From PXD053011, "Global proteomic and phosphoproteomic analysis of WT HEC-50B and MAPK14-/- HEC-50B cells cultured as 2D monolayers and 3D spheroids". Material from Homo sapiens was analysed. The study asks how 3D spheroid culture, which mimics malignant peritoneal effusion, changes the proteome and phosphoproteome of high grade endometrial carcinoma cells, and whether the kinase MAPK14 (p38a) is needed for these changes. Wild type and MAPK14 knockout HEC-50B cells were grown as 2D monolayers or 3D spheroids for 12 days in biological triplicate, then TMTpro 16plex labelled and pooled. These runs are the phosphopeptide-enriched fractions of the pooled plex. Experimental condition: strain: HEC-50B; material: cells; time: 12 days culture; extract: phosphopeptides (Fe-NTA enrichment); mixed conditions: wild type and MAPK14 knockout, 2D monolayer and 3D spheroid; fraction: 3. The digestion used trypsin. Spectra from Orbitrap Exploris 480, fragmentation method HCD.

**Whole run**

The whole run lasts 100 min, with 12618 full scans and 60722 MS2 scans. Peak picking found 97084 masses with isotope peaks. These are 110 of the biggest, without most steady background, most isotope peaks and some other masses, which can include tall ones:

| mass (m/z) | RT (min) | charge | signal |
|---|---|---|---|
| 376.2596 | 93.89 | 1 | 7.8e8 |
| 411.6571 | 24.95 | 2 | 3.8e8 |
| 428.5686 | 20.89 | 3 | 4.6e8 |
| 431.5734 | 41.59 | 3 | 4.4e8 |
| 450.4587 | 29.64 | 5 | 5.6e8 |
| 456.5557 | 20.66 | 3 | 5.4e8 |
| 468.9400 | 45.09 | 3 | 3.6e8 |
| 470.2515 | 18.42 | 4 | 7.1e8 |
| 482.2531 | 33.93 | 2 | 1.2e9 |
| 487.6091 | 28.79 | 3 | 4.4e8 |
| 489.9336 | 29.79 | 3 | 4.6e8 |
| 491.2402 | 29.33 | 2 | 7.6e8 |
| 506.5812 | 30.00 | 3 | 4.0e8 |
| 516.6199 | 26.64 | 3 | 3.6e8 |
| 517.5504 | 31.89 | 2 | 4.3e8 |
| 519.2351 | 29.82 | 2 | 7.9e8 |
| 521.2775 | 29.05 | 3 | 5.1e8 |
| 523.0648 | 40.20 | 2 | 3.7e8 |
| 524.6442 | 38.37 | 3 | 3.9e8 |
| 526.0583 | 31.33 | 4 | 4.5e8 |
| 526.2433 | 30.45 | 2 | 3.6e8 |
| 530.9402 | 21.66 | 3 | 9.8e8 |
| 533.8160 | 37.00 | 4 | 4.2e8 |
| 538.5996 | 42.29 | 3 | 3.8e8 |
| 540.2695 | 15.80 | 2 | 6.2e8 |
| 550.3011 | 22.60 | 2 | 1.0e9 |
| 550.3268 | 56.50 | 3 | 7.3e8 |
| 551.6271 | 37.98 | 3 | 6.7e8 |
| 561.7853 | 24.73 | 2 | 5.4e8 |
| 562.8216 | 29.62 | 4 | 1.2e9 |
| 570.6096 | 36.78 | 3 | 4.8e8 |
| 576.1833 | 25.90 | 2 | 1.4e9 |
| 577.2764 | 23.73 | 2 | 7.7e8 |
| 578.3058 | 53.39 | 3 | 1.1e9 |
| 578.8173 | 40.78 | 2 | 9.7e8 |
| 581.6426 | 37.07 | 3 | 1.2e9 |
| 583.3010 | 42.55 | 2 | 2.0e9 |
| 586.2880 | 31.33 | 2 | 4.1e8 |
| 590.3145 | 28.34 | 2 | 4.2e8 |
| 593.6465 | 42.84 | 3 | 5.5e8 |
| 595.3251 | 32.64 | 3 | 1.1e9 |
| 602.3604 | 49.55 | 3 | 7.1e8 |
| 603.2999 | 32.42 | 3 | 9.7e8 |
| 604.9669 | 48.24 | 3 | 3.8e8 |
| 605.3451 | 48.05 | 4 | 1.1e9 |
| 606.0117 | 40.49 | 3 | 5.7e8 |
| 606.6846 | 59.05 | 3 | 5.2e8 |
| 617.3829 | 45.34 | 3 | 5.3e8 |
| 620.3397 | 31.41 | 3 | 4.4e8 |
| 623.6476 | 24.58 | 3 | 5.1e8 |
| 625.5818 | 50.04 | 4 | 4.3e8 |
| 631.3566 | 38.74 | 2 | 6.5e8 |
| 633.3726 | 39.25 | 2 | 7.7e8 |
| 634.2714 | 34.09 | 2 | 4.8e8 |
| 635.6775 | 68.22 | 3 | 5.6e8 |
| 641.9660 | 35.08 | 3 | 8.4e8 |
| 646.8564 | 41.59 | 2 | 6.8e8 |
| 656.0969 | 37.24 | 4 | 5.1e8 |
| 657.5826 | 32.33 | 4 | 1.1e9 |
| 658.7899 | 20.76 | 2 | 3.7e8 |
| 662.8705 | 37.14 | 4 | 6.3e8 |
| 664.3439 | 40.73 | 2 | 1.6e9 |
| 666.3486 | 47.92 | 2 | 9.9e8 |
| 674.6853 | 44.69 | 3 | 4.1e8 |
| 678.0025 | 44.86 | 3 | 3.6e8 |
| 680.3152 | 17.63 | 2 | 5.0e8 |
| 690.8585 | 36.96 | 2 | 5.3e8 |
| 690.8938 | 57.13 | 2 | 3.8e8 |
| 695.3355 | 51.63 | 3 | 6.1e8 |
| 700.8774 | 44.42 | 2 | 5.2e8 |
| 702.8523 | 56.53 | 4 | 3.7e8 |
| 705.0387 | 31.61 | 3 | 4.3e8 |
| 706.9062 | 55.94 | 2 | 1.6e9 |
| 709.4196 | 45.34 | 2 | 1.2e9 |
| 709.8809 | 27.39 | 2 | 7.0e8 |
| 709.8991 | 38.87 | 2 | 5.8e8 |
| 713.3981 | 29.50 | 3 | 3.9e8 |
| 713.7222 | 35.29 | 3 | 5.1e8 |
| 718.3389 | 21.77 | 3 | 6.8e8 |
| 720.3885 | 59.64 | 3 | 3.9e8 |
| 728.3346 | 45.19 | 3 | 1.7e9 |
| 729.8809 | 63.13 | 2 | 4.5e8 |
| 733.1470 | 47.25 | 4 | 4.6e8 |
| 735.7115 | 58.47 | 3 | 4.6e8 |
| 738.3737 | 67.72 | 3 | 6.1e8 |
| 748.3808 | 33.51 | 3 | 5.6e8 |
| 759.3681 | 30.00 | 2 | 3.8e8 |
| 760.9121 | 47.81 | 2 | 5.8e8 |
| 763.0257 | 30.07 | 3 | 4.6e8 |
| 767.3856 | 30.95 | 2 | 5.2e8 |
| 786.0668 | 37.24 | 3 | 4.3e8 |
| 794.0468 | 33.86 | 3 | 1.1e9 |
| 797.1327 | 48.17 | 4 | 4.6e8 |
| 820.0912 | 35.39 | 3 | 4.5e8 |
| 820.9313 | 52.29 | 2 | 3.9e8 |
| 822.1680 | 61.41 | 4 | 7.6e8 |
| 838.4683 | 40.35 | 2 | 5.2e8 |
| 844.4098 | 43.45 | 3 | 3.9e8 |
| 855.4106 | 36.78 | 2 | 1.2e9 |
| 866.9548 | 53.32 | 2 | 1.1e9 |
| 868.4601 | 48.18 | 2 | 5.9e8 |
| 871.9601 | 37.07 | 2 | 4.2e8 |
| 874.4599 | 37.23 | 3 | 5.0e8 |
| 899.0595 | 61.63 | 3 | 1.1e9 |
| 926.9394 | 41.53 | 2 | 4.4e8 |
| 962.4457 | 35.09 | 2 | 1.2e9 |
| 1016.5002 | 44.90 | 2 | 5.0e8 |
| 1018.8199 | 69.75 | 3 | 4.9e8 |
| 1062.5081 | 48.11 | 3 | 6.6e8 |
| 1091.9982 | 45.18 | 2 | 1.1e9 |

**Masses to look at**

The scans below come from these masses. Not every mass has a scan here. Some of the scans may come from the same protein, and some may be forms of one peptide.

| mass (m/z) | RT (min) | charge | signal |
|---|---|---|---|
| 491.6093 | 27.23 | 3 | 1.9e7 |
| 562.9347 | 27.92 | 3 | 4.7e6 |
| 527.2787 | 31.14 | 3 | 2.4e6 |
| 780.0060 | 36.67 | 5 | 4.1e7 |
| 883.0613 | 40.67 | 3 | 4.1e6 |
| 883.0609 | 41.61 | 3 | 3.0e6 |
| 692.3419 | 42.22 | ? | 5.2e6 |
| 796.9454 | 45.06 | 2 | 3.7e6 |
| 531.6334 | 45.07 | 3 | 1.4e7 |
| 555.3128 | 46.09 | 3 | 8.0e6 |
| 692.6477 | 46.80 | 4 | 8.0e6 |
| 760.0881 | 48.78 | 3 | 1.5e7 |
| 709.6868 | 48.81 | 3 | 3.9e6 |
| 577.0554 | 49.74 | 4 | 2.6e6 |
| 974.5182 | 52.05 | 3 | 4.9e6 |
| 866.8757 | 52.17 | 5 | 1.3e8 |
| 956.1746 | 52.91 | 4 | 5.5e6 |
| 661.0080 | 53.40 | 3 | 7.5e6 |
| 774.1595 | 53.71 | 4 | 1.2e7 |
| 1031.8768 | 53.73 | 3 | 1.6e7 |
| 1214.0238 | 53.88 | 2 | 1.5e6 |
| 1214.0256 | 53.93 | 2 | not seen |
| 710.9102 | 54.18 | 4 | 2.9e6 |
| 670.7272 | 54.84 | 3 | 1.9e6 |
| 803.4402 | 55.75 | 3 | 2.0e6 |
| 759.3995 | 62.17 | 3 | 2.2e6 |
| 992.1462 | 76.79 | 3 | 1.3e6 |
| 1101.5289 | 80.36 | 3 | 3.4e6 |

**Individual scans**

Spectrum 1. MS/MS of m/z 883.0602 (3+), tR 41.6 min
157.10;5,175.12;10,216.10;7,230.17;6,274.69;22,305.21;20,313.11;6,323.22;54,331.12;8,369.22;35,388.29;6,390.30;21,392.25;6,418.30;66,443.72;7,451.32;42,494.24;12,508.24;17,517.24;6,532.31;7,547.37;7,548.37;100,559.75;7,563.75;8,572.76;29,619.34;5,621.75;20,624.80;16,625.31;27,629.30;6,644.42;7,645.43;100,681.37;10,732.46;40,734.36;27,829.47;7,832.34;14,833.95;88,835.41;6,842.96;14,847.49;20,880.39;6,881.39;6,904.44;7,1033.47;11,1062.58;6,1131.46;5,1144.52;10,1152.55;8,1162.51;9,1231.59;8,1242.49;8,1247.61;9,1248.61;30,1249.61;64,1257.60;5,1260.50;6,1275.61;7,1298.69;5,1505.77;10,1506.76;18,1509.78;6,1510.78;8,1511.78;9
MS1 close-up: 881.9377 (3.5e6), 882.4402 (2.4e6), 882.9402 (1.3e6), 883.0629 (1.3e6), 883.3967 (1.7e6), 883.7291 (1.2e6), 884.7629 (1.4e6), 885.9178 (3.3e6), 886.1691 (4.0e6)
Proposed peptide: (+304.21)-SAS(+79.97)SDTS(+79.97)EELNSQDSPPK(+304.21), 70% / (+304.21)-SASS(+79.97)DTS(+79.97)EELNSQDSPPK(+304.21), 25%
Ion assignments for the first candidate: 548.37 y(2), 645.43 y(3), 323.22 y(3) 2+, 451.32 y(1), 732.46 y(4), 734.36 b(5)-H3PO4, 274.69 y(2) 2+, 305.21 whole tag, 847.49 y(5), 832.34 b(5), 331.12 internal SQD, 532.31 b(3)-H3PO4, 829.47 y(5)-H2O, 1260.50 b(9)-H3PO4, 313.11 internal SQD-H2O, 392.25 b(1), 1062.58 y(7), 835.41 b(6)-H3PO4, 1131.46 b(8)-H3PO4, 619.34 b(4)-H3PO4

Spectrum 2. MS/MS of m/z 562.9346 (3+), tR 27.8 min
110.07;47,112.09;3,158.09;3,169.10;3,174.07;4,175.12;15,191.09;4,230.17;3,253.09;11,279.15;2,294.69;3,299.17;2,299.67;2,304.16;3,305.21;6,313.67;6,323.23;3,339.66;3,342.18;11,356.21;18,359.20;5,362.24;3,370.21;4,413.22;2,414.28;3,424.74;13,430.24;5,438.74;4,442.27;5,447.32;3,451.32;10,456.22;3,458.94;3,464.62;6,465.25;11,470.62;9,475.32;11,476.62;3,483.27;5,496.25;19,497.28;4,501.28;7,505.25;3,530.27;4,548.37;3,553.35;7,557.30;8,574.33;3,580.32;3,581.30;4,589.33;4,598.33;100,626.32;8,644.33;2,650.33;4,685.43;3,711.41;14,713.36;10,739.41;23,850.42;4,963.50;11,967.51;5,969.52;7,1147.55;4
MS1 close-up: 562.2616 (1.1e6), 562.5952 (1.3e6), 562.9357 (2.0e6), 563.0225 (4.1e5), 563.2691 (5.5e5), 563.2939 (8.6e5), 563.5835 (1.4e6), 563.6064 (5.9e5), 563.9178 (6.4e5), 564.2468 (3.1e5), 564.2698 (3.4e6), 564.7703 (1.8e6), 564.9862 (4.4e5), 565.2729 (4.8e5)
Proposed peptide: (+304.21)-HDS(+79.97)LHDPAAPSR, 99%
Ion assignments: 598.33 y(6), 110.07 immonium H, 739.41 b(4)-H3PO4, 496.25 b(6)-H3PO4 2+, 175.12 y(1), 342.18 y(3)-NH3, 963.50 y(9), 253.09 internal HD, 713.36 y(7), 626.32 b(3)-H3PO4, 557.30 b(2), 501.28 y(5), 305.21 whole tag, 313.67 b(3)-H3PO4 2+, 430.24 y(4), 442.27 b(1), 359.20 y(3), 483.27 y(5)-H2O, 1147.55 y(11)-H3PO4, 438.74 b(5)-H3PO4 2+, 581.30 y(6)-NH3, 370.21 b(4)-H3PO4 2+, 530.27 precursor-H3PO4 3+, 850.42 y(8), 169.10 internal PA, 580.32 y(6)-H2O, 112.09 immonium R-NH3, 158.09 y(1)-NH3, 414.28 a(1), 413.22 y(4)-NH3, 279.15 b(2) 2+, 299.67 y(6) 2+

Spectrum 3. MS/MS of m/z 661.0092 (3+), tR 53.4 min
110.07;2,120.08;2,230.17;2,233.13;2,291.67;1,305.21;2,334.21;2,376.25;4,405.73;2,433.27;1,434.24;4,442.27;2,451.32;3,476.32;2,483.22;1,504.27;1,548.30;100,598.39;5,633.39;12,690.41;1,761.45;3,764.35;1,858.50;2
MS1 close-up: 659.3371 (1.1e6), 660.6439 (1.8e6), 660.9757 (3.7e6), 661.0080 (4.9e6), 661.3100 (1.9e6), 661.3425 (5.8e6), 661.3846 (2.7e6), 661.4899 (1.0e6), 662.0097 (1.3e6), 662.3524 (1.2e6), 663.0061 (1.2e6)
Proposed peptide: (+304.21)-HAS(+79.97)LDGASPYFK(+304.21), 99%
Ion assignments: 598.39 y(2), 434.24 b(6)-H3PO4 2+, 451.32 y(1), 761.45 y(3), 858.50 y(4), 110.07 immonium H, 405.73 b(5)-H3PO4 2+, 120.08 immonium F, 442.27 b(1), 305.21 whole tag, 291.67 b(3)-H3PO4 2+, 483.22 b(6) 2+

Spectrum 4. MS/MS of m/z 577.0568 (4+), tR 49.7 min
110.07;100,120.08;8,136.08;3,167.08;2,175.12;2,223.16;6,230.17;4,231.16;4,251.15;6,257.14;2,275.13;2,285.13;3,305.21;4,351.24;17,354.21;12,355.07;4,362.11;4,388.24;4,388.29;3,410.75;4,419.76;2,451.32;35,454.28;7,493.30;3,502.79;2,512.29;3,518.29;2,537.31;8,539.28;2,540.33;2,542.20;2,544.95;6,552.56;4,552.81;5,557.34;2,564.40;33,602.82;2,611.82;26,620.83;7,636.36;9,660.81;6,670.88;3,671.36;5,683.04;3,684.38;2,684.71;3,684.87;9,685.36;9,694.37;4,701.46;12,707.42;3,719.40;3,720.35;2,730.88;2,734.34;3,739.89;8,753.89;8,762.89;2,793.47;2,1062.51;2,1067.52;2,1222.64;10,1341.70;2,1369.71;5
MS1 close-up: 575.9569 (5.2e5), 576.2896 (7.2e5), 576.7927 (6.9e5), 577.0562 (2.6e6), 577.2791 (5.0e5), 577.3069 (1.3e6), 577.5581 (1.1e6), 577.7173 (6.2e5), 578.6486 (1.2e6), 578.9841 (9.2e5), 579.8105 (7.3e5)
Proposed peptide: (+304.21)-RYT(+79.97)LTEGDFHHLK(+304.21), 99%
Ion assignments: 110.07 immonium H, 451.32 y(1), 564.40 y(2), 611.82 b(8)-H3PO4 2+, 351.24 y(3) 2+, 354.21 b(3)-H3PO4 2+, 701.46 y(3), 1222.64 b(8)-H3PO4, 685.36 b(9)-H3PO4 2+, 753.89 b(10)-H3PO4 2+, 120.08 immonium F, 251.15 internal HL, 660.81 b(8) 2+, 223.16 internal HL-CO, 1369.71 b(9)-H3PO4, 552.81 precursor-H3PO4 4+ isotope, 305.21 whole tag, 694.37 y(9) 2+, 552.56 precursor-H3PO4 4+, 231.16 b(1) 2+, 410.75 b(4)-H3PO4 2+, 285.13 internal FH, 493.30 y(5) 2+, 136.08 immonium Y, 734.34 b(9) 2+, 707.42 b(3)-H3PO4, 257.14 internal FH-CO, 419.76 y(4) 2+, 275.13 internal HH

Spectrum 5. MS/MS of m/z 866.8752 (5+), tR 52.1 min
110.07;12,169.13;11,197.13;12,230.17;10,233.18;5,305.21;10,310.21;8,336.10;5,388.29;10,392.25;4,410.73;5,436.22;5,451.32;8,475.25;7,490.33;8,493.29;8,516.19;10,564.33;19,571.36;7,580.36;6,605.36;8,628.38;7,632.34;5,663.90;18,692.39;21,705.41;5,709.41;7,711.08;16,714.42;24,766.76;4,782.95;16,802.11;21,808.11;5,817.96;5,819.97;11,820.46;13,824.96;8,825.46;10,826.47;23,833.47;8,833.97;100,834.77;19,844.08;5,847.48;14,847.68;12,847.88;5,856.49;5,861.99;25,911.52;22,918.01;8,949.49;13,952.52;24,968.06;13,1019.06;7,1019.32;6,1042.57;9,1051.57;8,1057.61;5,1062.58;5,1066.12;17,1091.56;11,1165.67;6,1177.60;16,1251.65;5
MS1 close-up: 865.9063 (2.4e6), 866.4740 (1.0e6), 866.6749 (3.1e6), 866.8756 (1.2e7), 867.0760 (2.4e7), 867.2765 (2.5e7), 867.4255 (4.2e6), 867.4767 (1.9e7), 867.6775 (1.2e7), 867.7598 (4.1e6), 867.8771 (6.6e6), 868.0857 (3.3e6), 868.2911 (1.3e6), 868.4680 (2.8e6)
Proposed peptide: (+304.21)-STAQQELDGK(+304.21)PAS(+79.97)PTPVIVASHTANK(+304.21)EEK(+304.21), 90% / (+304.21)-STAQQELDGK(+304.21)PASPT(+79.97)PVIVASHTANK(+304.21)EEK(+304.21), 10%
Ion assignments for the first candidate: 833.97 b(10) 2+, 861.99 y(10) 2+, 952.52 b(13)-H3PO4 2+, 714.42 y(7) 2+, 826.47 y(9) 2+, 911.52 y(11) 2+, 692.39 b(4), 564.33 b(3), 663.90 y(6) 2+, 1066.12 y(14) 2+, 782.95 y(8) 2+, 711.08 y(14) 3+, 1177.60 b(8), 968.06 y(12) 2+, 949.49 b(6), 110.07 immonium H, 197.13 internal PV, 169.13 internal PV-CO, 1091.56 b(15)-H2O 2+, 825.46 b(10)-NH3 2+, 305.21 whole tag, 451.32 y(1), 493.29 b(2), 490.33 internal GK(+304.21), 605.36 internal DGK(+304.21), 1051.57 b(15)-H3PO4 2+, 918.01 b(12) 2+, 310.21 internal PVI, 824.96 b(10)-H2O 2+, 709.41 y(3), 571.36 y(4) 2+, 628.38 y(5) 2+, 580.36 y(2), 1062.58 b(7), 705.41 y(7)-H2O 2+, 1057.61 y(14)-NH3 2+, 336.10 internal PAS(+79.97), 392.25 b(1)

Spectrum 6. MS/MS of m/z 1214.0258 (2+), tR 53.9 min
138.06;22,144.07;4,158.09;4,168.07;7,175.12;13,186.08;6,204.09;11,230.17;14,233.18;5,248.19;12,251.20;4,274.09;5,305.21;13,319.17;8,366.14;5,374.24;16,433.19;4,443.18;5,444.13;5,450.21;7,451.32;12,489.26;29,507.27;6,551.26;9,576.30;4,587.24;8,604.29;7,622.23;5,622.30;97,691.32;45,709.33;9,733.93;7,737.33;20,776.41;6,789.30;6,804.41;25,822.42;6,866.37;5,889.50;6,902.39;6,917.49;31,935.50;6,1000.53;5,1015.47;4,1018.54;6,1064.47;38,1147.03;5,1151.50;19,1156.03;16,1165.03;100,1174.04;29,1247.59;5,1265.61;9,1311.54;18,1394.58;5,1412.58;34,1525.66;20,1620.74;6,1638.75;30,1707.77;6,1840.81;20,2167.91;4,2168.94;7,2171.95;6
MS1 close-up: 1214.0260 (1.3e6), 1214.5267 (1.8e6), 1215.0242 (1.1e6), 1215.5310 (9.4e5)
Proposed peptide: (+304.21)-S(+79.97)DSDLLTC(+57.02)SPTEDATMGSR, 95%
Ion assignments: 1165.03 precursor-H3PO4 2+, 622.30 y(6), 691.32 b(4)-H3PO4, 1064.47 y(10), 1412.58 y(13), 917.49 b(6)-H3PO4, 1638.75 y(15), 489.26 b(2)-H3PO4, 804.41 b(5)-H3PO4, 737.33 y(7), 1525.66 y(14), 1840.81 y(17), 1151.50 y(11), 1311.54 y(12), 175.12 y(1), 305.21 whole tag, 551.26 y(5), 1265.61 b(9)-H3PO4, 319.17 y(3), 587.24 b(2), 604.29 y(6)-H2O, 450.21 y(4), 789.30 b(4), 1018.54 b(7)-H3PO4, 902.39 b(5), 1620.74 y(15)-H2O, 1707.77 b(13)-H3PO4, 866.37 y(8), 443.18 internal PTED, 1394.58 y(13)-H2O, 576.30 b(3)-H3PO4, 1015.47 b(6), 433.19 y(4)-NH3, 158.09 y(1)-NH3

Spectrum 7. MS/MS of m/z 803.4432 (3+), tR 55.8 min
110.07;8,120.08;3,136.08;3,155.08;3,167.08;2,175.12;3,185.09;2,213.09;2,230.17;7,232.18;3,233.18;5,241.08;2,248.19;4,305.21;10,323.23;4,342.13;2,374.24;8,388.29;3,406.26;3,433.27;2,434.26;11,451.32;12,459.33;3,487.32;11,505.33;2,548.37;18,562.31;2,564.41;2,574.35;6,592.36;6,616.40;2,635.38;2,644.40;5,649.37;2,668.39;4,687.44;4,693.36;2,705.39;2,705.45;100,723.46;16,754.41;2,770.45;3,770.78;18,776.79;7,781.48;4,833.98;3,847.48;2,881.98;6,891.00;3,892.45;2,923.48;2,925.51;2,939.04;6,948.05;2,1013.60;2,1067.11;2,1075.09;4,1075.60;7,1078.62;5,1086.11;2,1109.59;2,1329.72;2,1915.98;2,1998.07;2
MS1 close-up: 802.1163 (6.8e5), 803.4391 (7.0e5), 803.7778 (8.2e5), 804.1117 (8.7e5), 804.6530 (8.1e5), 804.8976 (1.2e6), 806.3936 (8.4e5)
Proposed peptide: (+304.21)-EPLPGLTREPVAES(+79.97)PK(+304.21), 90%
Ion assignments: 548.37 y(2), 770.78 precursor-H3PO4 3+, 451.32 y(1), 434.26 b(1), 305.21 whole tag, 939.04 y(15)-H3PO4 2+, 881.98 b(14)-H3PO4 2+, 644.40 b(3), 406.26 a(1), 833.98 y(13)-H3PO4 2+, 1013.60 y(7)-H3PO4, 847.48 b(13) 2+, 649.37 b(9) 2+, 616.40 a(3)

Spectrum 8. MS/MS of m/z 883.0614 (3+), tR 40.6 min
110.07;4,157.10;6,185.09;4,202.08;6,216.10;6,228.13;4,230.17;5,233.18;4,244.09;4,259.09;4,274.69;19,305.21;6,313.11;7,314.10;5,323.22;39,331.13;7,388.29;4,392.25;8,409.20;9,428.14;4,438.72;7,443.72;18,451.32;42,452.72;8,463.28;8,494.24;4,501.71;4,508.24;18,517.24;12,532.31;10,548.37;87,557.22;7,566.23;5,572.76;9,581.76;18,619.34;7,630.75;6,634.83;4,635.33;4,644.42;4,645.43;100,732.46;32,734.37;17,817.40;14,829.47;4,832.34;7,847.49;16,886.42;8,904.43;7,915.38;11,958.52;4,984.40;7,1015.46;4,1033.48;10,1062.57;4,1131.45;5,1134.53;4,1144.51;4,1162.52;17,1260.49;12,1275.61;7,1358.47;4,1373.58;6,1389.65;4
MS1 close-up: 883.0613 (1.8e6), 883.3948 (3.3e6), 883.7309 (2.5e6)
Proposed peptide: (+304.21)-SAS(+79.97)SDT(+79.97)SEELNSQDSPPK(+304.21), 50% / (+304.21)-SAS(+79.97)SDTS(+79.97)EELNSQDSPPK(+304.21), 25% / (+304.21)-SASS(+79.97)DT(+79.97)SEELNSQDSPPK(+304.21), 15% / (+304.21)-SASS(+79.97)DTS(+79.97)EELNSQDSPPK(+304.21), 10%
Ion assignments for the first candidate: 645.43 y(3), 548.37 y(2), 451.32 y(1), 323.22 y(3) 2+, 732.46 y(4), 274.69 y(2) 2+, 734.37 b(5)-H3PO4, 847.49 y(5), 1260.49 b(9)-H3PO4, 915.38 b(6)-H3PO4, 532.31 b(3)-H3PO4, 392.25 b(1), 463.28 b(2), 331.13 internal SQD, 619.34 b(4)-H3PO4, 832.34 b(5), 313.11 internal SQD-H2O, 1373.58 b(10)-H3PO4, 216.10 internal SQ, 202.08 internal NS, 305.21 whole tag, 157.10 internal SP-CO, 1131.45 b(8)-H3PO4, 185.09 internal SP, 829.47 y(5)-H2O, 1062.57 y(7), 228.13 internal LN, 1358.47 b(9), 244.09 internal QD, 958.52 y(6)-NH3, 259.09 internal EE

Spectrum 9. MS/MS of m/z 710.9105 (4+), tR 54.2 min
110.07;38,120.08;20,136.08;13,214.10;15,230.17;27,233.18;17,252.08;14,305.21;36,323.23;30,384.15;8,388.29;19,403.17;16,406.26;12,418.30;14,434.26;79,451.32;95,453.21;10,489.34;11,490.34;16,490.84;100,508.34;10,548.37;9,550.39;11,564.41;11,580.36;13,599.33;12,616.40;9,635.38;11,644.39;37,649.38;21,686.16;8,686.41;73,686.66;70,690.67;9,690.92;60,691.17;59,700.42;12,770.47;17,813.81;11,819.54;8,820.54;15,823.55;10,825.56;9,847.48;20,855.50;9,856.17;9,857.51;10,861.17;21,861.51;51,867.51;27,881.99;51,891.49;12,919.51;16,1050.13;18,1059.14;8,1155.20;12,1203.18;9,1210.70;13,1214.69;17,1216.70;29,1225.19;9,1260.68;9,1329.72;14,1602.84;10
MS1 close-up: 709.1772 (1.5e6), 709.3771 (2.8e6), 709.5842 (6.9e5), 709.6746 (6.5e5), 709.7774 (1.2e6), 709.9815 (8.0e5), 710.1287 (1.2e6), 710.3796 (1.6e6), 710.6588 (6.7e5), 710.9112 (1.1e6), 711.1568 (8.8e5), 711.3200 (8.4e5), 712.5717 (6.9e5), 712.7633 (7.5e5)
Relative to scan 7, this peptide measures about 432.31 Da heavier. Shared peaks include that scan's b(1), b(3), b(9) 2+, b(13) 2+ and y(1).
Proposed peptide: (+304.21)-EPLPGLTREPVAES(+79.97)PK(+304.21)K(+304.21), 90%
Ion assignments: 490.84 y(3) 2+, 451.32 y(1), 434.26 b(1), 686.41 precursor-H3PO4 4+, 686.66 precursor-H3PO4 4+ isotope, 881.99 b(14)-H3PO4 2+, 644.39 b(3), 305.21 whole tag, 649.38 b(9) 2+, 847.48 b(13) 2+, 1050.13 y(14)-H3PO4 2+, 406.26 a(1), 1155.20 y(16)-H3PO4 2+, 616.40 a(3)

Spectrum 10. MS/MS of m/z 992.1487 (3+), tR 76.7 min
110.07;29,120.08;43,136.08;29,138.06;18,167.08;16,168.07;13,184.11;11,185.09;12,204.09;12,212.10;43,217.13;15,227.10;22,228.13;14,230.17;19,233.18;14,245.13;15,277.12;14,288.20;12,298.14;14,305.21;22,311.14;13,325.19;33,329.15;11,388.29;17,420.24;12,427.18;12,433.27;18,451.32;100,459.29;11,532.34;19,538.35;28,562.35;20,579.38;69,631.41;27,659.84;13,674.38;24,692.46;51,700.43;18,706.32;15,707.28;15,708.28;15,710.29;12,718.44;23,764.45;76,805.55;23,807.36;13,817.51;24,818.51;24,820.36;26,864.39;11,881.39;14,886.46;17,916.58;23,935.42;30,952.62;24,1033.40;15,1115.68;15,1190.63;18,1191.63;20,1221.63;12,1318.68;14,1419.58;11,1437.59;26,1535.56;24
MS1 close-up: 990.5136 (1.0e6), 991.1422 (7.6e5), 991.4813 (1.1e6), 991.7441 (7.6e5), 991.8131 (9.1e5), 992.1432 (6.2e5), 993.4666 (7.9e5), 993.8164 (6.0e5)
Proposed peptide: (+304.21)-DC(+57.02)GS(+79.97)TGAGTDNDPNIYFLIQK(+304.21), 75% / (+304.21)-DC(+57.02)GST(+79.97)GAGTDNDPNIYFLIQK(+304.21), 20%
Ion assignments for the first candidate: 451.32 y(1), 579.38 y(2), 692.46 y(3), 120.08 immonium F, 325.19 internal PNI, 935.42 b(7)-H3PO4, 136.08 immonium Y, 1437.59 b(12)-H3PO4, 952.62 y(5), 1535.56 b(12), 805.55 y(4), 305.21 whole tag, 562.35 y(2)-NH3, 1115.68 y(6), 1033.40 b(7), 706.32 b(4)-H3PO4, 807.36 b(5)-H3PO4, 420.24 b(1), 864.39 b(6)-H3PO4

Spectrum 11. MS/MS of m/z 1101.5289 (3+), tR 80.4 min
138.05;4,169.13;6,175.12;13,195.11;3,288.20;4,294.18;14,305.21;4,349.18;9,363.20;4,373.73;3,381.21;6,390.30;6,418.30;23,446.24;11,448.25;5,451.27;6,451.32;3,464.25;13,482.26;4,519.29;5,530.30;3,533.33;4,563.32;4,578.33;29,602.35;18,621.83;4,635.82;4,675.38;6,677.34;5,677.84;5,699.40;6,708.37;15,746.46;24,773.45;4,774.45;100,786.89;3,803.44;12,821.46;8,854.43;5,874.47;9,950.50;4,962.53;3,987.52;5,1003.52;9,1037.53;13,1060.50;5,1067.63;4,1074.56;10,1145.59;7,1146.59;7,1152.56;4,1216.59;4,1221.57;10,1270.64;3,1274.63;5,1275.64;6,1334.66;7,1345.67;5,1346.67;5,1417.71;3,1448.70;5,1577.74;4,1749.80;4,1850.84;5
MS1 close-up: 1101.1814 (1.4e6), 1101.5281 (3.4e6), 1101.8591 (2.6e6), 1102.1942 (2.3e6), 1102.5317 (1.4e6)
Proposed peptide: (+304.21)-IC(+57.02)PVPPVSTVTGDENIS(+79.97)DSEIEQYLR, 99%
Ion assignments: 774.45 b(4), 578.33 b(2), 746.46 a(4), 418.30 b(1), 708.37 y(5), 294.18 internal PVP, 175.12 y(1), 1037.53 y(8), 803.44 y(6)-H2O, 1221.57 y(10)-H3PO4, 821.46 y(6), 1334.66 y(11)-H3PO4, 675.38 b(3), 451.27 y(3), 381.21 internal PPVS, 390.30 a(1), 1850.84 y(16)-H3PO4, 1448.70 y(12)-H3PO4, 1152.56 y(9), 482.26 internal PPVST, 1749.80 y(15)-H3PO4, 288.20 y(2), 1067.63 b(7), 950.50 y(7), 305.21 whole tag, 1577.74 y(13)-H3PO4, 195.11 internal PP

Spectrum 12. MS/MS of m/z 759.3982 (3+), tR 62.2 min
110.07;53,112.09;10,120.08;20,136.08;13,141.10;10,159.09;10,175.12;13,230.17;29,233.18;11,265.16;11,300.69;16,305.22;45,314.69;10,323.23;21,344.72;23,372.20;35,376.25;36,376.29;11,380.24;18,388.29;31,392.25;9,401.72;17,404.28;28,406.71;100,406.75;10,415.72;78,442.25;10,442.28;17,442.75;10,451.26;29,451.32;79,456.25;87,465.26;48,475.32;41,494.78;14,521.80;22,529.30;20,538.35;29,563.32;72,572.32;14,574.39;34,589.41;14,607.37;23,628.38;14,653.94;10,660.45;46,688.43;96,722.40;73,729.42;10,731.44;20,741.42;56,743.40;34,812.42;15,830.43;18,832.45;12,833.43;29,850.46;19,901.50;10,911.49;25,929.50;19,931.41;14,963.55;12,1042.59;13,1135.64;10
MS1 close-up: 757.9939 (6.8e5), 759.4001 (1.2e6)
Proposed peptide: (+304.21)-HSVDSVLTALQDS(+79.97)SK(+304.21) selected as M+1, 95% / (+304.21)-HSVDSVLTALQDSS(+79.97)K(+304.21) selected as M+1, 5%
Ion assignments for the first candidate: 406.71 b(5)-H2O 2+, 456.25 b(6)-H2O 2+, 451.32 y(1), 415.72 b(5) 2+, 722.40 y(4)-H3PO4, 563.32 b(8)-H2O 2+, 110.07 immonium H, 465.26 b(6) 2+, 305.22 whole tag, 372.20 b(4) 2+, 743.40 b(4), 538.35 y(2), 911.49 b(6)-H2O, 607.37 y(3)-H3PO4, 521.80 b(7) 2+, 529.30 b(2), 929.50 b(6), 850.46 y(5)-H3PO4, 830.43 b(5), 442.28 b(1), 812.42 b(5)-H2O, 931.41 y(5)-NH3, 628.38 b(3), 572.32 b(8) 2+, 1042.59 b(7), 963.55 y(6)-H3PO4, 265.16 b(2) 2+, 1135.64 y(8)-H3PO4, 314.69 b(3) 2+, 901.50 a(6)

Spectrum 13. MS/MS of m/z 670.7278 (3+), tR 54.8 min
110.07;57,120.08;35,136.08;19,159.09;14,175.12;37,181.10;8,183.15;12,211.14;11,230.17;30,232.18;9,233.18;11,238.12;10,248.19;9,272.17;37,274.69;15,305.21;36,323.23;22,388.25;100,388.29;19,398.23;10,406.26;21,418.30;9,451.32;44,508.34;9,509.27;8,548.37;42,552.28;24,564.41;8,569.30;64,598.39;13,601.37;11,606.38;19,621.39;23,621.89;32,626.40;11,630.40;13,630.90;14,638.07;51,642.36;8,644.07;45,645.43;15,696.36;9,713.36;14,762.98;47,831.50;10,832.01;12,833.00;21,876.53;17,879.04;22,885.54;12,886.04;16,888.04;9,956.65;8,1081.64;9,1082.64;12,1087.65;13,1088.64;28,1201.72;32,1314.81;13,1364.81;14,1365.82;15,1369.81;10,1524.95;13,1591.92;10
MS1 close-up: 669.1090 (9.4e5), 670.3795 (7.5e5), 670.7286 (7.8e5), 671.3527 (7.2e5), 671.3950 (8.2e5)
Proposed peptide: (+304.21)-T(+79.97)PIILSK(+304.21)PPAER, 99%
Ion assignments: 569.30 y(5), 638.07 precursor-H3PO4 3+, 762.98 y(11) 2+, 175.12 y(1), 305.21 whole tag, 1201.72 y(8), 1088.64 y(7), 552.28 y(5)-NH3, 1524.95 y(11), 1314.81 y(9), 598.39 b(3)-H3PO4, 601.37 y(8) 2+, 696.36 b(3), 956.65 internal PIILSK(+304.21)

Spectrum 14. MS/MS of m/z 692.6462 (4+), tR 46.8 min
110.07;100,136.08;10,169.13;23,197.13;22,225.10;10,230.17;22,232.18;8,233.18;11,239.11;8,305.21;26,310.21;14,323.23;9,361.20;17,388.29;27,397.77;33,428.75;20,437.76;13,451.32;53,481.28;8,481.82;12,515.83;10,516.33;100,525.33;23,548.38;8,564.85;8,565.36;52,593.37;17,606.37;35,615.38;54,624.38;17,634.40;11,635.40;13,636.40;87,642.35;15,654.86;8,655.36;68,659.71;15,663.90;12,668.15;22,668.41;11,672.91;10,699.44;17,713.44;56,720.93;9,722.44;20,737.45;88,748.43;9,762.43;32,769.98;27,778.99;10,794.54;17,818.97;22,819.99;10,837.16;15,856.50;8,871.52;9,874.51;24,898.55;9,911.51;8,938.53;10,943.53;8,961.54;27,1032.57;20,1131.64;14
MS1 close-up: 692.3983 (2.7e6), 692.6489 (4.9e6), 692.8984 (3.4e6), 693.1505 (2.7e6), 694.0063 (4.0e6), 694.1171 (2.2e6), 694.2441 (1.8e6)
Proposed peptide: (+304.21)-GK(+304.21)PAS(+79.97)PTPVIVASHTANK(+304.21), 95%
Ion assignments: 110.07 immonium H, 516.33 b(5)-H3PO4 2+, 737.45 y(4), 636.40 y(3), 655.36 b(7)-H2O 2+, 713.44 b(9)-H3PO4 2+, 615.38 b(7)-H3PO4 2+, 451.32 y(1), 565.36 y(2), 397.77 b(2) 2+, 762.43 b(9) 2+, 961.54 y(6), 769.98 b(10)-H3PO4 2+, 305.21 whole tag, 874.51 y(5), 169.13 internal PV-CO, 668.15 precursor-H3PO4 4+, 818.97 b(10) 2+, 197.13 internal PV, 1032.57 y(7), 428.75 y(5)-H2O 2+, 794.54 b(2), 310.21 internal PVI, 1131.64 y(8), 437.76 y(5) 2+, 481.82 b(4) 2+, 663.90 b(8)-H3PO4 2+, 668.41 precursor-H3PO4 4+ isotope, 819.99 y(13) 2+, 938.53 b(13)-H2O 2+, 225.10 internal SH, 720.93 y(11) 2+, 898.55 b(13)-H3PO4 2+, 943.53 y(6)-H2O, 481.28 y(6) 2+, 564.85 b(6)-H3PO4 2+, 856.50 y(5)-H2O, 239.11 internal HT

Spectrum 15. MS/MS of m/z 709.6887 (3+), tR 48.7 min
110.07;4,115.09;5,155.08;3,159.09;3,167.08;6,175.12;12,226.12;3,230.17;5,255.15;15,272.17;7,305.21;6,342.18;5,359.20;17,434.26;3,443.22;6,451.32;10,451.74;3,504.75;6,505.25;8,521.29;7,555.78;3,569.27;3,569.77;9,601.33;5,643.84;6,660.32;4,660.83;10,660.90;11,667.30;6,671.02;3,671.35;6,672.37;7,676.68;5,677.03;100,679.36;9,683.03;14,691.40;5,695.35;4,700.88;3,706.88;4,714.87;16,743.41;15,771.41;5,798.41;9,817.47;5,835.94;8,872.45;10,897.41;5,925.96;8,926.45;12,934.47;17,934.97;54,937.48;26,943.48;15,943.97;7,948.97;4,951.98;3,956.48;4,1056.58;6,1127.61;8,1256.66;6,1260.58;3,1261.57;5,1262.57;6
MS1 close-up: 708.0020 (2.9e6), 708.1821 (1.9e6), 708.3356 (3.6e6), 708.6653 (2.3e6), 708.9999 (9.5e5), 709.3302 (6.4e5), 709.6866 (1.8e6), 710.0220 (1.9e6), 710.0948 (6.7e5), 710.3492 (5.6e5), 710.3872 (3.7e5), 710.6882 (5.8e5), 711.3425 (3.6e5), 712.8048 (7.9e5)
Proposed peptide: (+304.21)-ENS(+79.97)REALAEAALESPR, 99%
Ion assignments: 677.03 precursor-H3PO4 3+, 359.20 y(3), 714.87 b(11)-H3PO4 2+, 943.48 y(9), 255.15 y(2)-NH3, 743.41 y(7), 926.45 y(9)-NH3, 175.12 y(1), 872.45 y(8), 679.36 b(10)-H3PO4 2+, 798.41 y(15)-H3PO4 2+, 835.94 b(13)-H3PO4 2+, 1127.61 y(11), 272.17 y(2), 672.37 y(6), 643.84 b(9)-H3PO4 2+, 305.21 whole tag, 1056.58 y(10), 601.33 y(5), 342.18 y(3)-NH3, 771.41 b(12)-H3PO4 2+, 706.88 y(13) 2+, 434.26 b(1), 451.74 b(5)-H3PO4 2+

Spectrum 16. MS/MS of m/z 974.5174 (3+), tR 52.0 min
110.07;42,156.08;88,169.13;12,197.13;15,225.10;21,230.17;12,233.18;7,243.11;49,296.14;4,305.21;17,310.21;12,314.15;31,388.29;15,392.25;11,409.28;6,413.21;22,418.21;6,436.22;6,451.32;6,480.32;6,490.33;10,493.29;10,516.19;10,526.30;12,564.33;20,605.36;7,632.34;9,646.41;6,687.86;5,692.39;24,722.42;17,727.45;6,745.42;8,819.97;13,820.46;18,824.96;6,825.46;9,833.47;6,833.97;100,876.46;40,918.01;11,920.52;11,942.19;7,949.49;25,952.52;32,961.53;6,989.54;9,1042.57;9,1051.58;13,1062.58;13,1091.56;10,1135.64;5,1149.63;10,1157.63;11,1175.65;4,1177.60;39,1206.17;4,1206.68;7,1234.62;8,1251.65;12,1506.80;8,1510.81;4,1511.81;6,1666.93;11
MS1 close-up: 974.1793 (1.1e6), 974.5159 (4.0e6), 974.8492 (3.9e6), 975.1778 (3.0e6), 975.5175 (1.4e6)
Against scan 5, this peptide measures about 1408.81 Da lighter. The peaks in common include scan 5's b(2), b(3), b(4), b(6), b(7), b(8), b(10) 2+ and b(12) 2+.
Proposed peptide: (+304.21)-STAQQELDGK(+304.21)PAS(+79.97)PTPVIVASH, 90% / (+304.21)-STAQQELDGK(+304.21)PASPT(+79.97)PVIVASH, 10%
Ion assignments for the first candidate: 833.97 b(10) 2+, 156.08 y(1), 243.11 y(2), 110.07 immonium H, 1177.60 b(8), 952.52 b(13)-H3PO4 2+, 314.15 y(3), 949.49 b(6), 692.39 b(4), 413.21 y(4), 225.10 y(2)-H2O, 564.33 b(3), 820.46 b(5), 305.21 whole tag, 722.42 y(7), 197.13 internal PV, 1051.58 b(15)-H3PO4 2+, 1062.58 b(7), 310.21 internal PVI, 526.30 y(5), 169.13 internal PV-CO, 392.25 b(1), 918.01 b(12) 2+, 1666.93 b(10), 1157.63 y(12)-H3PO4, 920.52 y(9), 493.29 b(2), 490.33 internal GK(+304.21), 1149.63 b(17)-H3PO4 2+, 1091.56 b(15)-H2O 2+, 989.54 y(10)-H3PO4, 825.46 b(10)-H2O 2+ isotope, 1234.62 b(9), 1206.68 b(18)-H3PO4 2+ isotope, 605.36 internal DGK(+304.21), 409.28 internal PVIV, 480.32 internal PVIVA, 824.96 b(10)-H2O 2+, 1206.17 b(18)-H3PO4 2+, 296.14 y(3)-H2O

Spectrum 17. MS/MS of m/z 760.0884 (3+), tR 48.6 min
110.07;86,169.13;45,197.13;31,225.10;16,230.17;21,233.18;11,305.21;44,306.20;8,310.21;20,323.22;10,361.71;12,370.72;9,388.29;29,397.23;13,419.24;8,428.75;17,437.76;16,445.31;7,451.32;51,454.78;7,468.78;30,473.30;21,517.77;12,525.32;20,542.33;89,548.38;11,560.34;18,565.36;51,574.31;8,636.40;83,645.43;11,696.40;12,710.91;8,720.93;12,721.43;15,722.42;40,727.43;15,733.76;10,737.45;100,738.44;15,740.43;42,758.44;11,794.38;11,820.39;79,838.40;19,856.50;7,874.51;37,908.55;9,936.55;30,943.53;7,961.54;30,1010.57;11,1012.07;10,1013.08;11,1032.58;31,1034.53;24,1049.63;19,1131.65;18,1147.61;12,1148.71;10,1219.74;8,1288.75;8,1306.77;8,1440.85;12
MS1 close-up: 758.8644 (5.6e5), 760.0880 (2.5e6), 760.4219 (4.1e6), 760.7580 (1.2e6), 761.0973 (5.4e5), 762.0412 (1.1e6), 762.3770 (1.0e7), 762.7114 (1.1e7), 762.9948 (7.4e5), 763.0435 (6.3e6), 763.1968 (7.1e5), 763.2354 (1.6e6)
Compared with scan 14, this peptide measures about 489.31 Da lighter. Recurring here: scan 14's y(3), y(4), y(5), y(5) 2+, y(6), y(7), y(8) and y(11) 2+.
Proposed peptide: (+304.21)-PAS(+79.97)PTPVIVASHTANK(+304.21), 90% / (+304.21)-PASPT(+79.97)PVIVASHTANK(+304.21), 5%
Ion assignments for the first candidate: 737.45 y(4), 542.33 b(3)-H3PO4, 110.07 immonium H, 636.40 y(3), 820.39 b(5)-H2O, 565.36 y(2), 451.32 y(1), 169.13 internal PV-CO, 305.21 whole tag, 740.43 b(5)-H3PO4, 722.42 b(12)-H3PO4 2+, 874.51 y(5), 1032.58 y(7), 197.13 internal PV, 936.55 b(7)-H3PO4, 961.54 y(6), 1034.53 b(7), 473.30 b(2), 310.21 internal PVI, 1049.63 b(8)-H3PO4, 838.40 b(5), 1131.65 y(8), 428.75 y(5)-H2O 2+, 437.76 y(5) 2+, 225.10 internal SH, 721.43 y(11) 2+ isotope, 727.43 precursor-H3PO4 3+, 720.93 y(11) 2+, 1440.85 y(11), 1147.61 b(8), 1148.71 b(9)-H3PO4, 1306.77 b(11)-H3PO4, 1219.74 b(10)-H3PO4, 943.53 y(6)-H2O, 445.31 a(2), 856.50 y(5)-H2O

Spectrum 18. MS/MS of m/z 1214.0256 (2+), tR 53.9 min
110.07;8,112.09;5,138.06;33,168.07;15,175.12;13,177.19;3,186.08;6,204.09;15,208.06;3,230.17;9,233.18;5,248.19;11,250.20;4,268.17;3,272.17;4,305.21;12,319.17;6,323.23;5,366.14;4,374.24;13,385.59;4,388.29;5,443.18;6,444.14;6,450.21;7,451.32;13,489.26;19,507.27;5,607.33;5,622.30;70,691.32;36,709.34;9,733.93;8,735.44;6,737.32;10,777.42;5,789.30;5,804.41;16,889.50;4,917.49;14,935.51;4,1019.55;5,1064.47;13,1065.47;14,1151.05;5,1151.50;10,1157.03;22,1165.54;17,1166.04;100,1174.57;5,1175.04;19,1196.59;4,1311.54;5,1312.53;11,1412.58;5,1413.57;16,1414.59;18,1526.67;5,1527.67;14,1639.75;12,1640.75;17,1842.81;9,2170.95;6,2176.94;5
The same precursor as scan 6 and at about the same time. The peaks in common include scan 6's y(3), y(4), y(6), y(7), y(10), y(11), y(12) and y(13).
Proposed peptide: (+304.21)-S(+79.97)DSDLLTC(+57.02)SPTEDATMGSR, 65% / (+304.21)-SDS(+79.97)DLLTC(+57.02)SPTEDATMGSR, 35%
Ion assignments for the first candidate: 622.30 y(6), 691.32 b(4)-H3PO4, 489.26 b(2)-H3PO4, 804.41 b(5)-H3PO4, 917.49 b(6)-H3PO4, 1065.47 y(10) isotope, 175.12 y(1), 1064.47 y(10), 305.21 whole tag, 1151.50 y(11), 737.32 y(7), 450.21 y(4), 443.18 internal PTED, 319.17 y(3), 112.09 immonium R-NH3, 789.30 b(4), 1412.58 y(13), 1311.54 y(12)

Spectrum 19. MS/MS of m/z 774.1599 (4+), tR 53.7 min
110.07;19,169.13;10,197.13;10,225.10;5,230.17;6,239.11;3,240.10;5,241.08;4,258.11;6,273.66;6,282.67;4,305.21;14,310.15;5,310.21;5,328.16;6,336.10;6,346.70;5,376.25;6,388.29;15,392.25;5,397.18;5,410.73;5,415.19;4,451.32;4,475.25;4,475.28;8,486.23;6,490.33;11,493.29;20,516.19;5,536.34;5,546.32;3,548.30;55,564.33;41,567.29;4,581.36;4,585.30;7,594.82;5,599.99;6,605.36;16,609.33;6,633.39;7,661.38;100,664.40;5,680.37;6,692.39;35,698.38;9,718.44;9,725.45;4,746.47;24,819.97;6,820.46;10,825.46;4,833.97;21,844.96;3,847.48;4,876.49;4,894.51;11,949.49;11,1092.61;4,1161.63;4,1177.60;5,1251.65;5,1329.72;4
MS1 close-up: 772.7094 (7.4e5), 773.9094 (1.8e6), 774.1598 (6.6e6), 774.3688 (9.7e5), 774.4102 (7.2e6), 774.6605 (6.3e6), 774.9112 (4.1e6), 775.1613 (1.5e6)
Against scan 16, the neutral mass is about 172.08 Da heavier. Recurring here: scan 16's b(1), b(2), b(3), b(4), b(5), b(6), b(8) and b(10) 2+. Moved by the same mass: that scan's y(1) to 328.16 (y(3) here), y(2) to 415.19 (y(4) here), y(3) to 486.23 (y(5) here), y(4) to 585.30 (y(6) here), y(5) to 698.38 (y(7) here).
Proposed peptide: (+304.21)-STAQQELDGK(+304.21)PAS(+79.97)PTPVIVASHTA, 90% / (+304.21)-STAQQELDGK(+304.21)PASPT(+79.97)PVIVASHTA, 10%
Ion assignments for the first candidate: 564.33 b(3), 692.39 b(4), 833.97 b(10) 2+, 493.29 b(2), 110.07 immonium H, 605.36 internal DGK(+304.21), 305.21 whole tag, 949.49 b(6), 894.51 y(9), 820.46 b(5), 698.38 y(7), 718.44 internal LDGK(+304.21), 475.28 b(2)-H2O, 585.30 y(6), 486.23 y(5), 328.16 y(3), 336.10 internal PAS(+79.97), 680.37 y(7)-H2O, 392.25 b(1), 397.18 y(4)-H2O, 310.15 y(3)-H2O, 1177.60 b(8), 664.40 a(4), 310.21 internal PVI, 536.34 a(3), 876.49 y(9)-H2O, 1329.72 y(14)-H3PO4, 825.46 b(10)-NH3 2+, 415.19 y(4), 1092.61 y(11), 567.29 y(6)-H2O, 1161.63 y(12)-H3PO4, 546.32 b(3)-H2O

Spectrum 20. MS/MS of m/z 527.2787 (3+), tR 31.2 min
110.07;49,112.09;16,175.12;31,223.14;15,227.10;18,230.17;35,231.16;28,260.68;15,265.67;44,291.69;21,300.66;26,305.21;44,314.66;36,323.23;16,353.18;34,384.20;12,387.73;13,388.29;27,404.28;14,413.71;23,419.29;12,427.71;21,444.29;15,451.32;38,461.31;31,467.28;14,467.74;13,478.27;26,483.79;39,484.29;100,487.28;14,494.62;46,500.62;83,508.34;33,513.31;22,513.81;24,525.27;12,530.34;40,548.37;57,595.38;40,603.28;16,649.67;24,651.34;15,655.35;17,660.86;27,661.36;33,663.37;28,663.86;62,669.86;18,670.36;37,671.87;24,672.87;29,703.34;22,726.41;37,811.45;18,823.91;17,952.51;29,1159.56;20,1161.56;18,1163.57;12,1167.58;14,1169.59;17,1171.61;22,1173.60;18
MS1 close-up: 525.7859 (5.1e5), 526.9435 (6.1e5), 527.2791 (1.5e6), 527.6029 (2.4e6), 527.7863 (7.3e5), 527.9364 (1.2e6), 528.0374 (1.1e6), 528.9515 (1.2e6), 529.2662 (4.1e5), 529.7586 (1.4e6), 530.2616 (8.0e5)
Proposed peptide: (+304.21)-RS(+79.97)PEMSGK(+304.21), 99%
Ion assignments: 494.62 precursor-H3PO4 3+, 305.21 whole tag, 265.67 b(2)-H3PO4 2+, 595.38 y(3), 530.34 b(2)-H3PO4, 451.32 y(1), 726.41 y(4), 314.66 b(2) 2+, 508.34 y(2), 952.51 y(6), 231.16 b(1) 2+, 427.71 b(4) 2+, 112.09 immonium R-NH3

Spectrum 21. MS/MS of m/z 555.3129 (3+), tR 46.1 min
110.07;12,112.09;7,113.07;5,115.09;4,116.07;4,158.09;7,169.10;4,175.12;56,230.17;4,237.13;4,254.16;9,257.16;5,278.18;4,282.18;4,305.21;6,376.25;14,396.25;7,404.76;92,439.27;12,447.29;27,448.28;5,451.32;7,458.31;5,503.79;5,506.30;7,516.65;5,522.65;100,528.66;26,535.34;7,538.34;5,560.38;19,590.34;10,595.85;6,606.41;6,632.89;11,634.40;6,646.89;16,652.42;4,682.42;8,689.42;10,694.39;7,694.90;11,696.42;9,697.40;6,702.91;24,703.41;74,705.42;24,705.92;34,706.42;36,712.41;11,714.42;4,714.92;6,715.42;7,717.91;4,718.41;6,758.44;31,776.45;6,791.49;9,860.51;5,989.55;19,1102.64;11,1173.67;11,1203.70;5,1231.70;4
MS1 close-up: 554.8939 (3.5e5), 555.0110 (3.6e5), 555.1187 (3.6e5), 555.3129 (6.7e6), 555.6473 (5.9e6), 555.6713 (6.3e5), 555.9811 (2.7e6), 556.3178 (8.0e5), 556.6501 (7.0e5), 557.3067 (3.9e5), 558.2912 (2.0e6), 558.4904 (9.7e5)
Proposed peptide: (+304.21)-AALES(+79.97)PRPALVR, 99%
Ion assignments: 522.65 precursor-H3PO4 3+, 404.76 y(7) 2+, 175.12 y(1), 758.44 b(5)-H3PO4, 447.29 b(2), 560.38 b(3), 646.89 b(10)-H3PO4 2+, 376.25 b(1), 439.27 y(8)-H3PO4 2+, 689.42 b(4), 590.34 b(9)-H3PO4 2+, 791.49 y(7)-NH3, 254.16 internal PR, 696.42 b(11)-H3PO4 2+, 158.09 y(1)-NH3, 112.09 immonium R-NH3, 396.25 y(7)-NH3 2+, 535.34 internal PRPAL, 506.30 b(7)-H3PO4 2+, 305.21 whole tag, 595.85 y(11)-H3PO4 2+, 634.40 internal PRPALV, 538.34 y(5)-NH3, 503.79 y(9)-H3PO4 2+, 458.31 y(4), 257.16 y(2)-NH3, 282.18 internal PAL, 169.10 internal PA, 278.18 y(5) 2+

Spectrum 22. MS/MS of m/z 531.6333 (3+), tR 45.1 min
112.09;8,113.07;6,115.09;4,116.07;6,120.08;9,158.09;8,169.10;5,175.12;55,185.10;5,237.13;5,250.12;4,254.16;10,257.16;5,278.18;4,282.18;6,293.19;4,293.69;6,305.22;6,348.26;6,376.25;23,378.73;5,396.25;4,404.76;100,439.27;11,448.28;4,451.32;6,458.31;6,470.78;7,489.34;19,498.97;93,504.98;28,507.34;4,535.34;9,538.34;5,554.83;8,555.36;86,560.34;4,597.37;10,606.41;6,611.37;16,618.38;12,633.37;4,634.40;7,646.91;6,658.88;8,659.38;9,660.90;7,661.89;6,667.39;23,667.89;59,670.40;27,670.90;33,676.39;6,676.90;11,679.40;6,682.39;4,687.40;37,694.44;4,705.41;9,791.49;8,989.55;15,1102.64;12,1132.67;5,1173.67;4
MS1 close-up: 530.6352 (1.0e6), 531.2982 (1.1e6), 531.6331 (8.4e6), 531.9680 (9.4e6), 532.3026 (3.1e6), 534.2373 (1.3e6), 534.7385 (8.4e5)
Against scan 21, the neutral mass is about 71.04 Da lighter. The peaks in common include that scan's b(1), y(1), y(4), y(5) 2+ and y(7) 2+. Moved by the same mass: scan 21's b(3) to 489.34 (b(2) here), b(4) to 618.38 (b(3) here).
Proposed peptide: (+304.21)-ALES(+79.97)PRPALVR, 99%
Ion assignments: 404.76 y(7) 2+, 498.97 precursor-H3PO4 3+, 555.36 y(5), 175.12 y(1), 687.40 b(4)-H3PO4, 376.25 b(1), 489.34 b(2), 611.37 b(9)-H3PO4 2+, 618.38 b(3), 439.27 y(8)-H3PO4 2+, 254.16 internal PR, 535.34 internal PRPAL, 112.09 immonium R-NH3, 158.09 y(1)-NH3, 791.49 y(7)-NH3, 554.83 b(8)-H3PO4 2+, 470.78 b(6)-H3PO4 2+, 634.40 internal PRPALV, 660.90 b(10)-H3PO4 2+, 348.26 a(1), 458.31 y(4), 282.18 internal PAL, 305.22 whole tag, 538.34 y(5)-NH3, 169.10 internal PA, 257.16 y(2)-NH3, 278.18 y(5) 2+, 560.34 y(10)-H3PO4 2+, 694.44 y(6)-NH3, 396.25 y(7)-NH3 2+

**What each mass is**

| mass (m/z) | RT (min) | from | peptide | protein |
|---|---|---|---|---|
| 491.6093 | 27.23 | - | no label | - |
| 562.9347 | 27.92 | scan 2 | (+304.21)-HDS(+79.97)LHDPAAPSR | ANKS1A |
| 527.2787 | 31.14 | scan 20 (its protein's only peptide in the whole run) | (+304.21)-RS(+79.97)PEMSGK(+304.21) | RAPGEF1 (rests on one peptide) |
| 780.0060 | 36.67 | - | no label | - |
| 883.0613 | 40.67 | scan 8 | (+304.21)-SAS(+79.97)SDT(+79.97)SEELNSQDSPPK(+304.21) (site uncertain) | NHERF1 |
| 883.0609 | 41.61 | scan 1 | (+304.21)-SAS(+79.97)SDTS(+79.97)EELNSQDSPPK(+304.21) (site uncertain) | NHERF1 |
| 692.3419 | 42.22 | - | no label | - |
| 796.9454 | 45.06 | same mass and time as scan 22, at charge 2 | (+304.21)-ALES(+79.97)PRPALVR | NHERF1 |
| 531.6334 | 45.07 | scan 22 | (+304.21)-ALES(+79.97)PRPALVR | NHERF1 |
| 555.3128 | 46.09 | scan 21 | (+304.21)-AALES(+79.97)PRPALVR | NHERF1 |
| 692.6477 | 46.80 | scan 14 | (+304.21)-GK(+304.21)PAS(+79.97)PTPVIVASHTANK(+304.21) | COPB2 |
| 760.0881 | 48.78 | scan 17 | (+304.21)-PAS(+79.97)PTPVIVASHTANK(+304.21) (site uncertain) | COPB2 |
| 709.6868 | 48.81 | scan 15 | (+304.21)-ENS(+79.97)REALAEAALESPR | NHERF1 |
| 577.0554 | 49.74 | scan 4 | (+304.21)-RYT(+79.97)LTEGDFHHLK(+304.21) | CBARP |
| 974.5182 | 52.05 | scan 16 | (+304.21)-STAQQELDGK(+304.21)PAS(+79.97)PTPVIVASH (site uncertain) | COPB2 |
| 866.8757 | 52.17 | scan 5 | (+304.21)-STAQQELDGK(+304.21)PAS(+79.97)PTPVIVASHTANK(+304.21)EEK(+304.21) (site uncertain) | COPB2 |
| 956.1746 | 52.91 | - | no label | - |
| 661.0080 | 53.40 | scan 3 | (+304.21)-HAS(+79.97)LDGASPYFK(+304.21) | CBARP |
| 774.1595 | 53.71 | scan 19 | (+304.21)-STAQQELDGK(+304.21)PAS(+79.97)PTPVIVASHTA (site uncertain) | COPB2 |
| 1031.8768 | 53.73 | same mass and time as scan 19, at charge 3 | (+304.21)-STAQQELDGK(+304.21)PAS(+79.97)PTPVIVASHTA (site uncertain) | COPB2 |
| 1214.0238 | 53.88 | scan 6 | (+304.21)-S(+79.97)DSDLLTC(+57.02)SPTEDATMGSR | ANKS1A |
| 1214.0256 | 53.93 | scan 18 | (+304.21)-S(+79.97)DSDLLTC(+57.02)SPTEDATMGSR (site uncertain) | ANKS1A |
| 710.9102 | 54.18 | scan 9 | (+304.21)-EPLPGLTREPVAES(+79.97)PK(+304.21)K(+304.21) | LENG8 |
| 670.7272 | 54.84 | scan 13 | (+304.21)-T(+79.97)PIILSK(+304.21)PPAER | SMG9 |
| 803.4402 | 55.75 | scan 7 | (+304.21)-EPLPGLTREPVAES(+79.97)PK(+304.21) | LENG8 |
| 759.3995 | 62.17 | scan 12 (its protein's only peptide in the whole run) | (+304.21)-HSVDSVLTALQDS(+79.97)SK(+304.21) selected as M+1 (site uncertain) | BEND3 (rests on one peptide) |
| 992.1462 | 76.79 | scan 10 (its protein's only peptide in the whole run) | (+304.21)-DC(+57.02)GS(+79.97)TGAGTDNDPNIYFLIQK(+304.21) (site uncertain) | BEND3 (rests on one peptide) |
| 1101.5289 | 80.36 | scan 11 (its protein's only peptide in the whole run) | (+304.21)-IC(+57.02)PVPPVSTVTGDENIS(+79.97)DSEIEQYLR | BRF2 (rests on one peptide) |

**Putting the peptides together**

- Scans 1, 8, 15, 21 and 22: 4 peptides of Na(+)/H(+) exchange regulatory cofactor NHE-RF1 (NHERF1, O14745). These scans cover residues 267-305 of its 358 residues.
- Scans 2, 6 and 18: 2 peptides of Ankyrin repeat and SAM domain-containing protein 1A (ANKS1A, Q92625). These scans cover residues 626-644 and 885-896 of its 1134 residues.
- Scans 3 and 4: 2 peptides of Voltage-dependent calcium channel beta subunit-associated regulatory protein (CBARP, Q8N350). These scans cover residues 152-164 and 297-308 of its 705 residues.
- Scans 5, 14, 16, 17 and 19: 5 peptides of Coatomer subunit beta' (COPB2, P35606). These scans cover residues 847-875 of its 906 residues.
- Scans 7 and 9: 2 peptides of Leukocyte receptor cluster member 8 (LENG8, Q96PV6). These scans cover residues 338-354 of its 800 residues.
- Scans 10 and 12: 2 peptides of BEN domain-containing protein 3 (BEND3, Q5T5X7). These scans cover residues 42-56 and 178-198 of its 828 residues.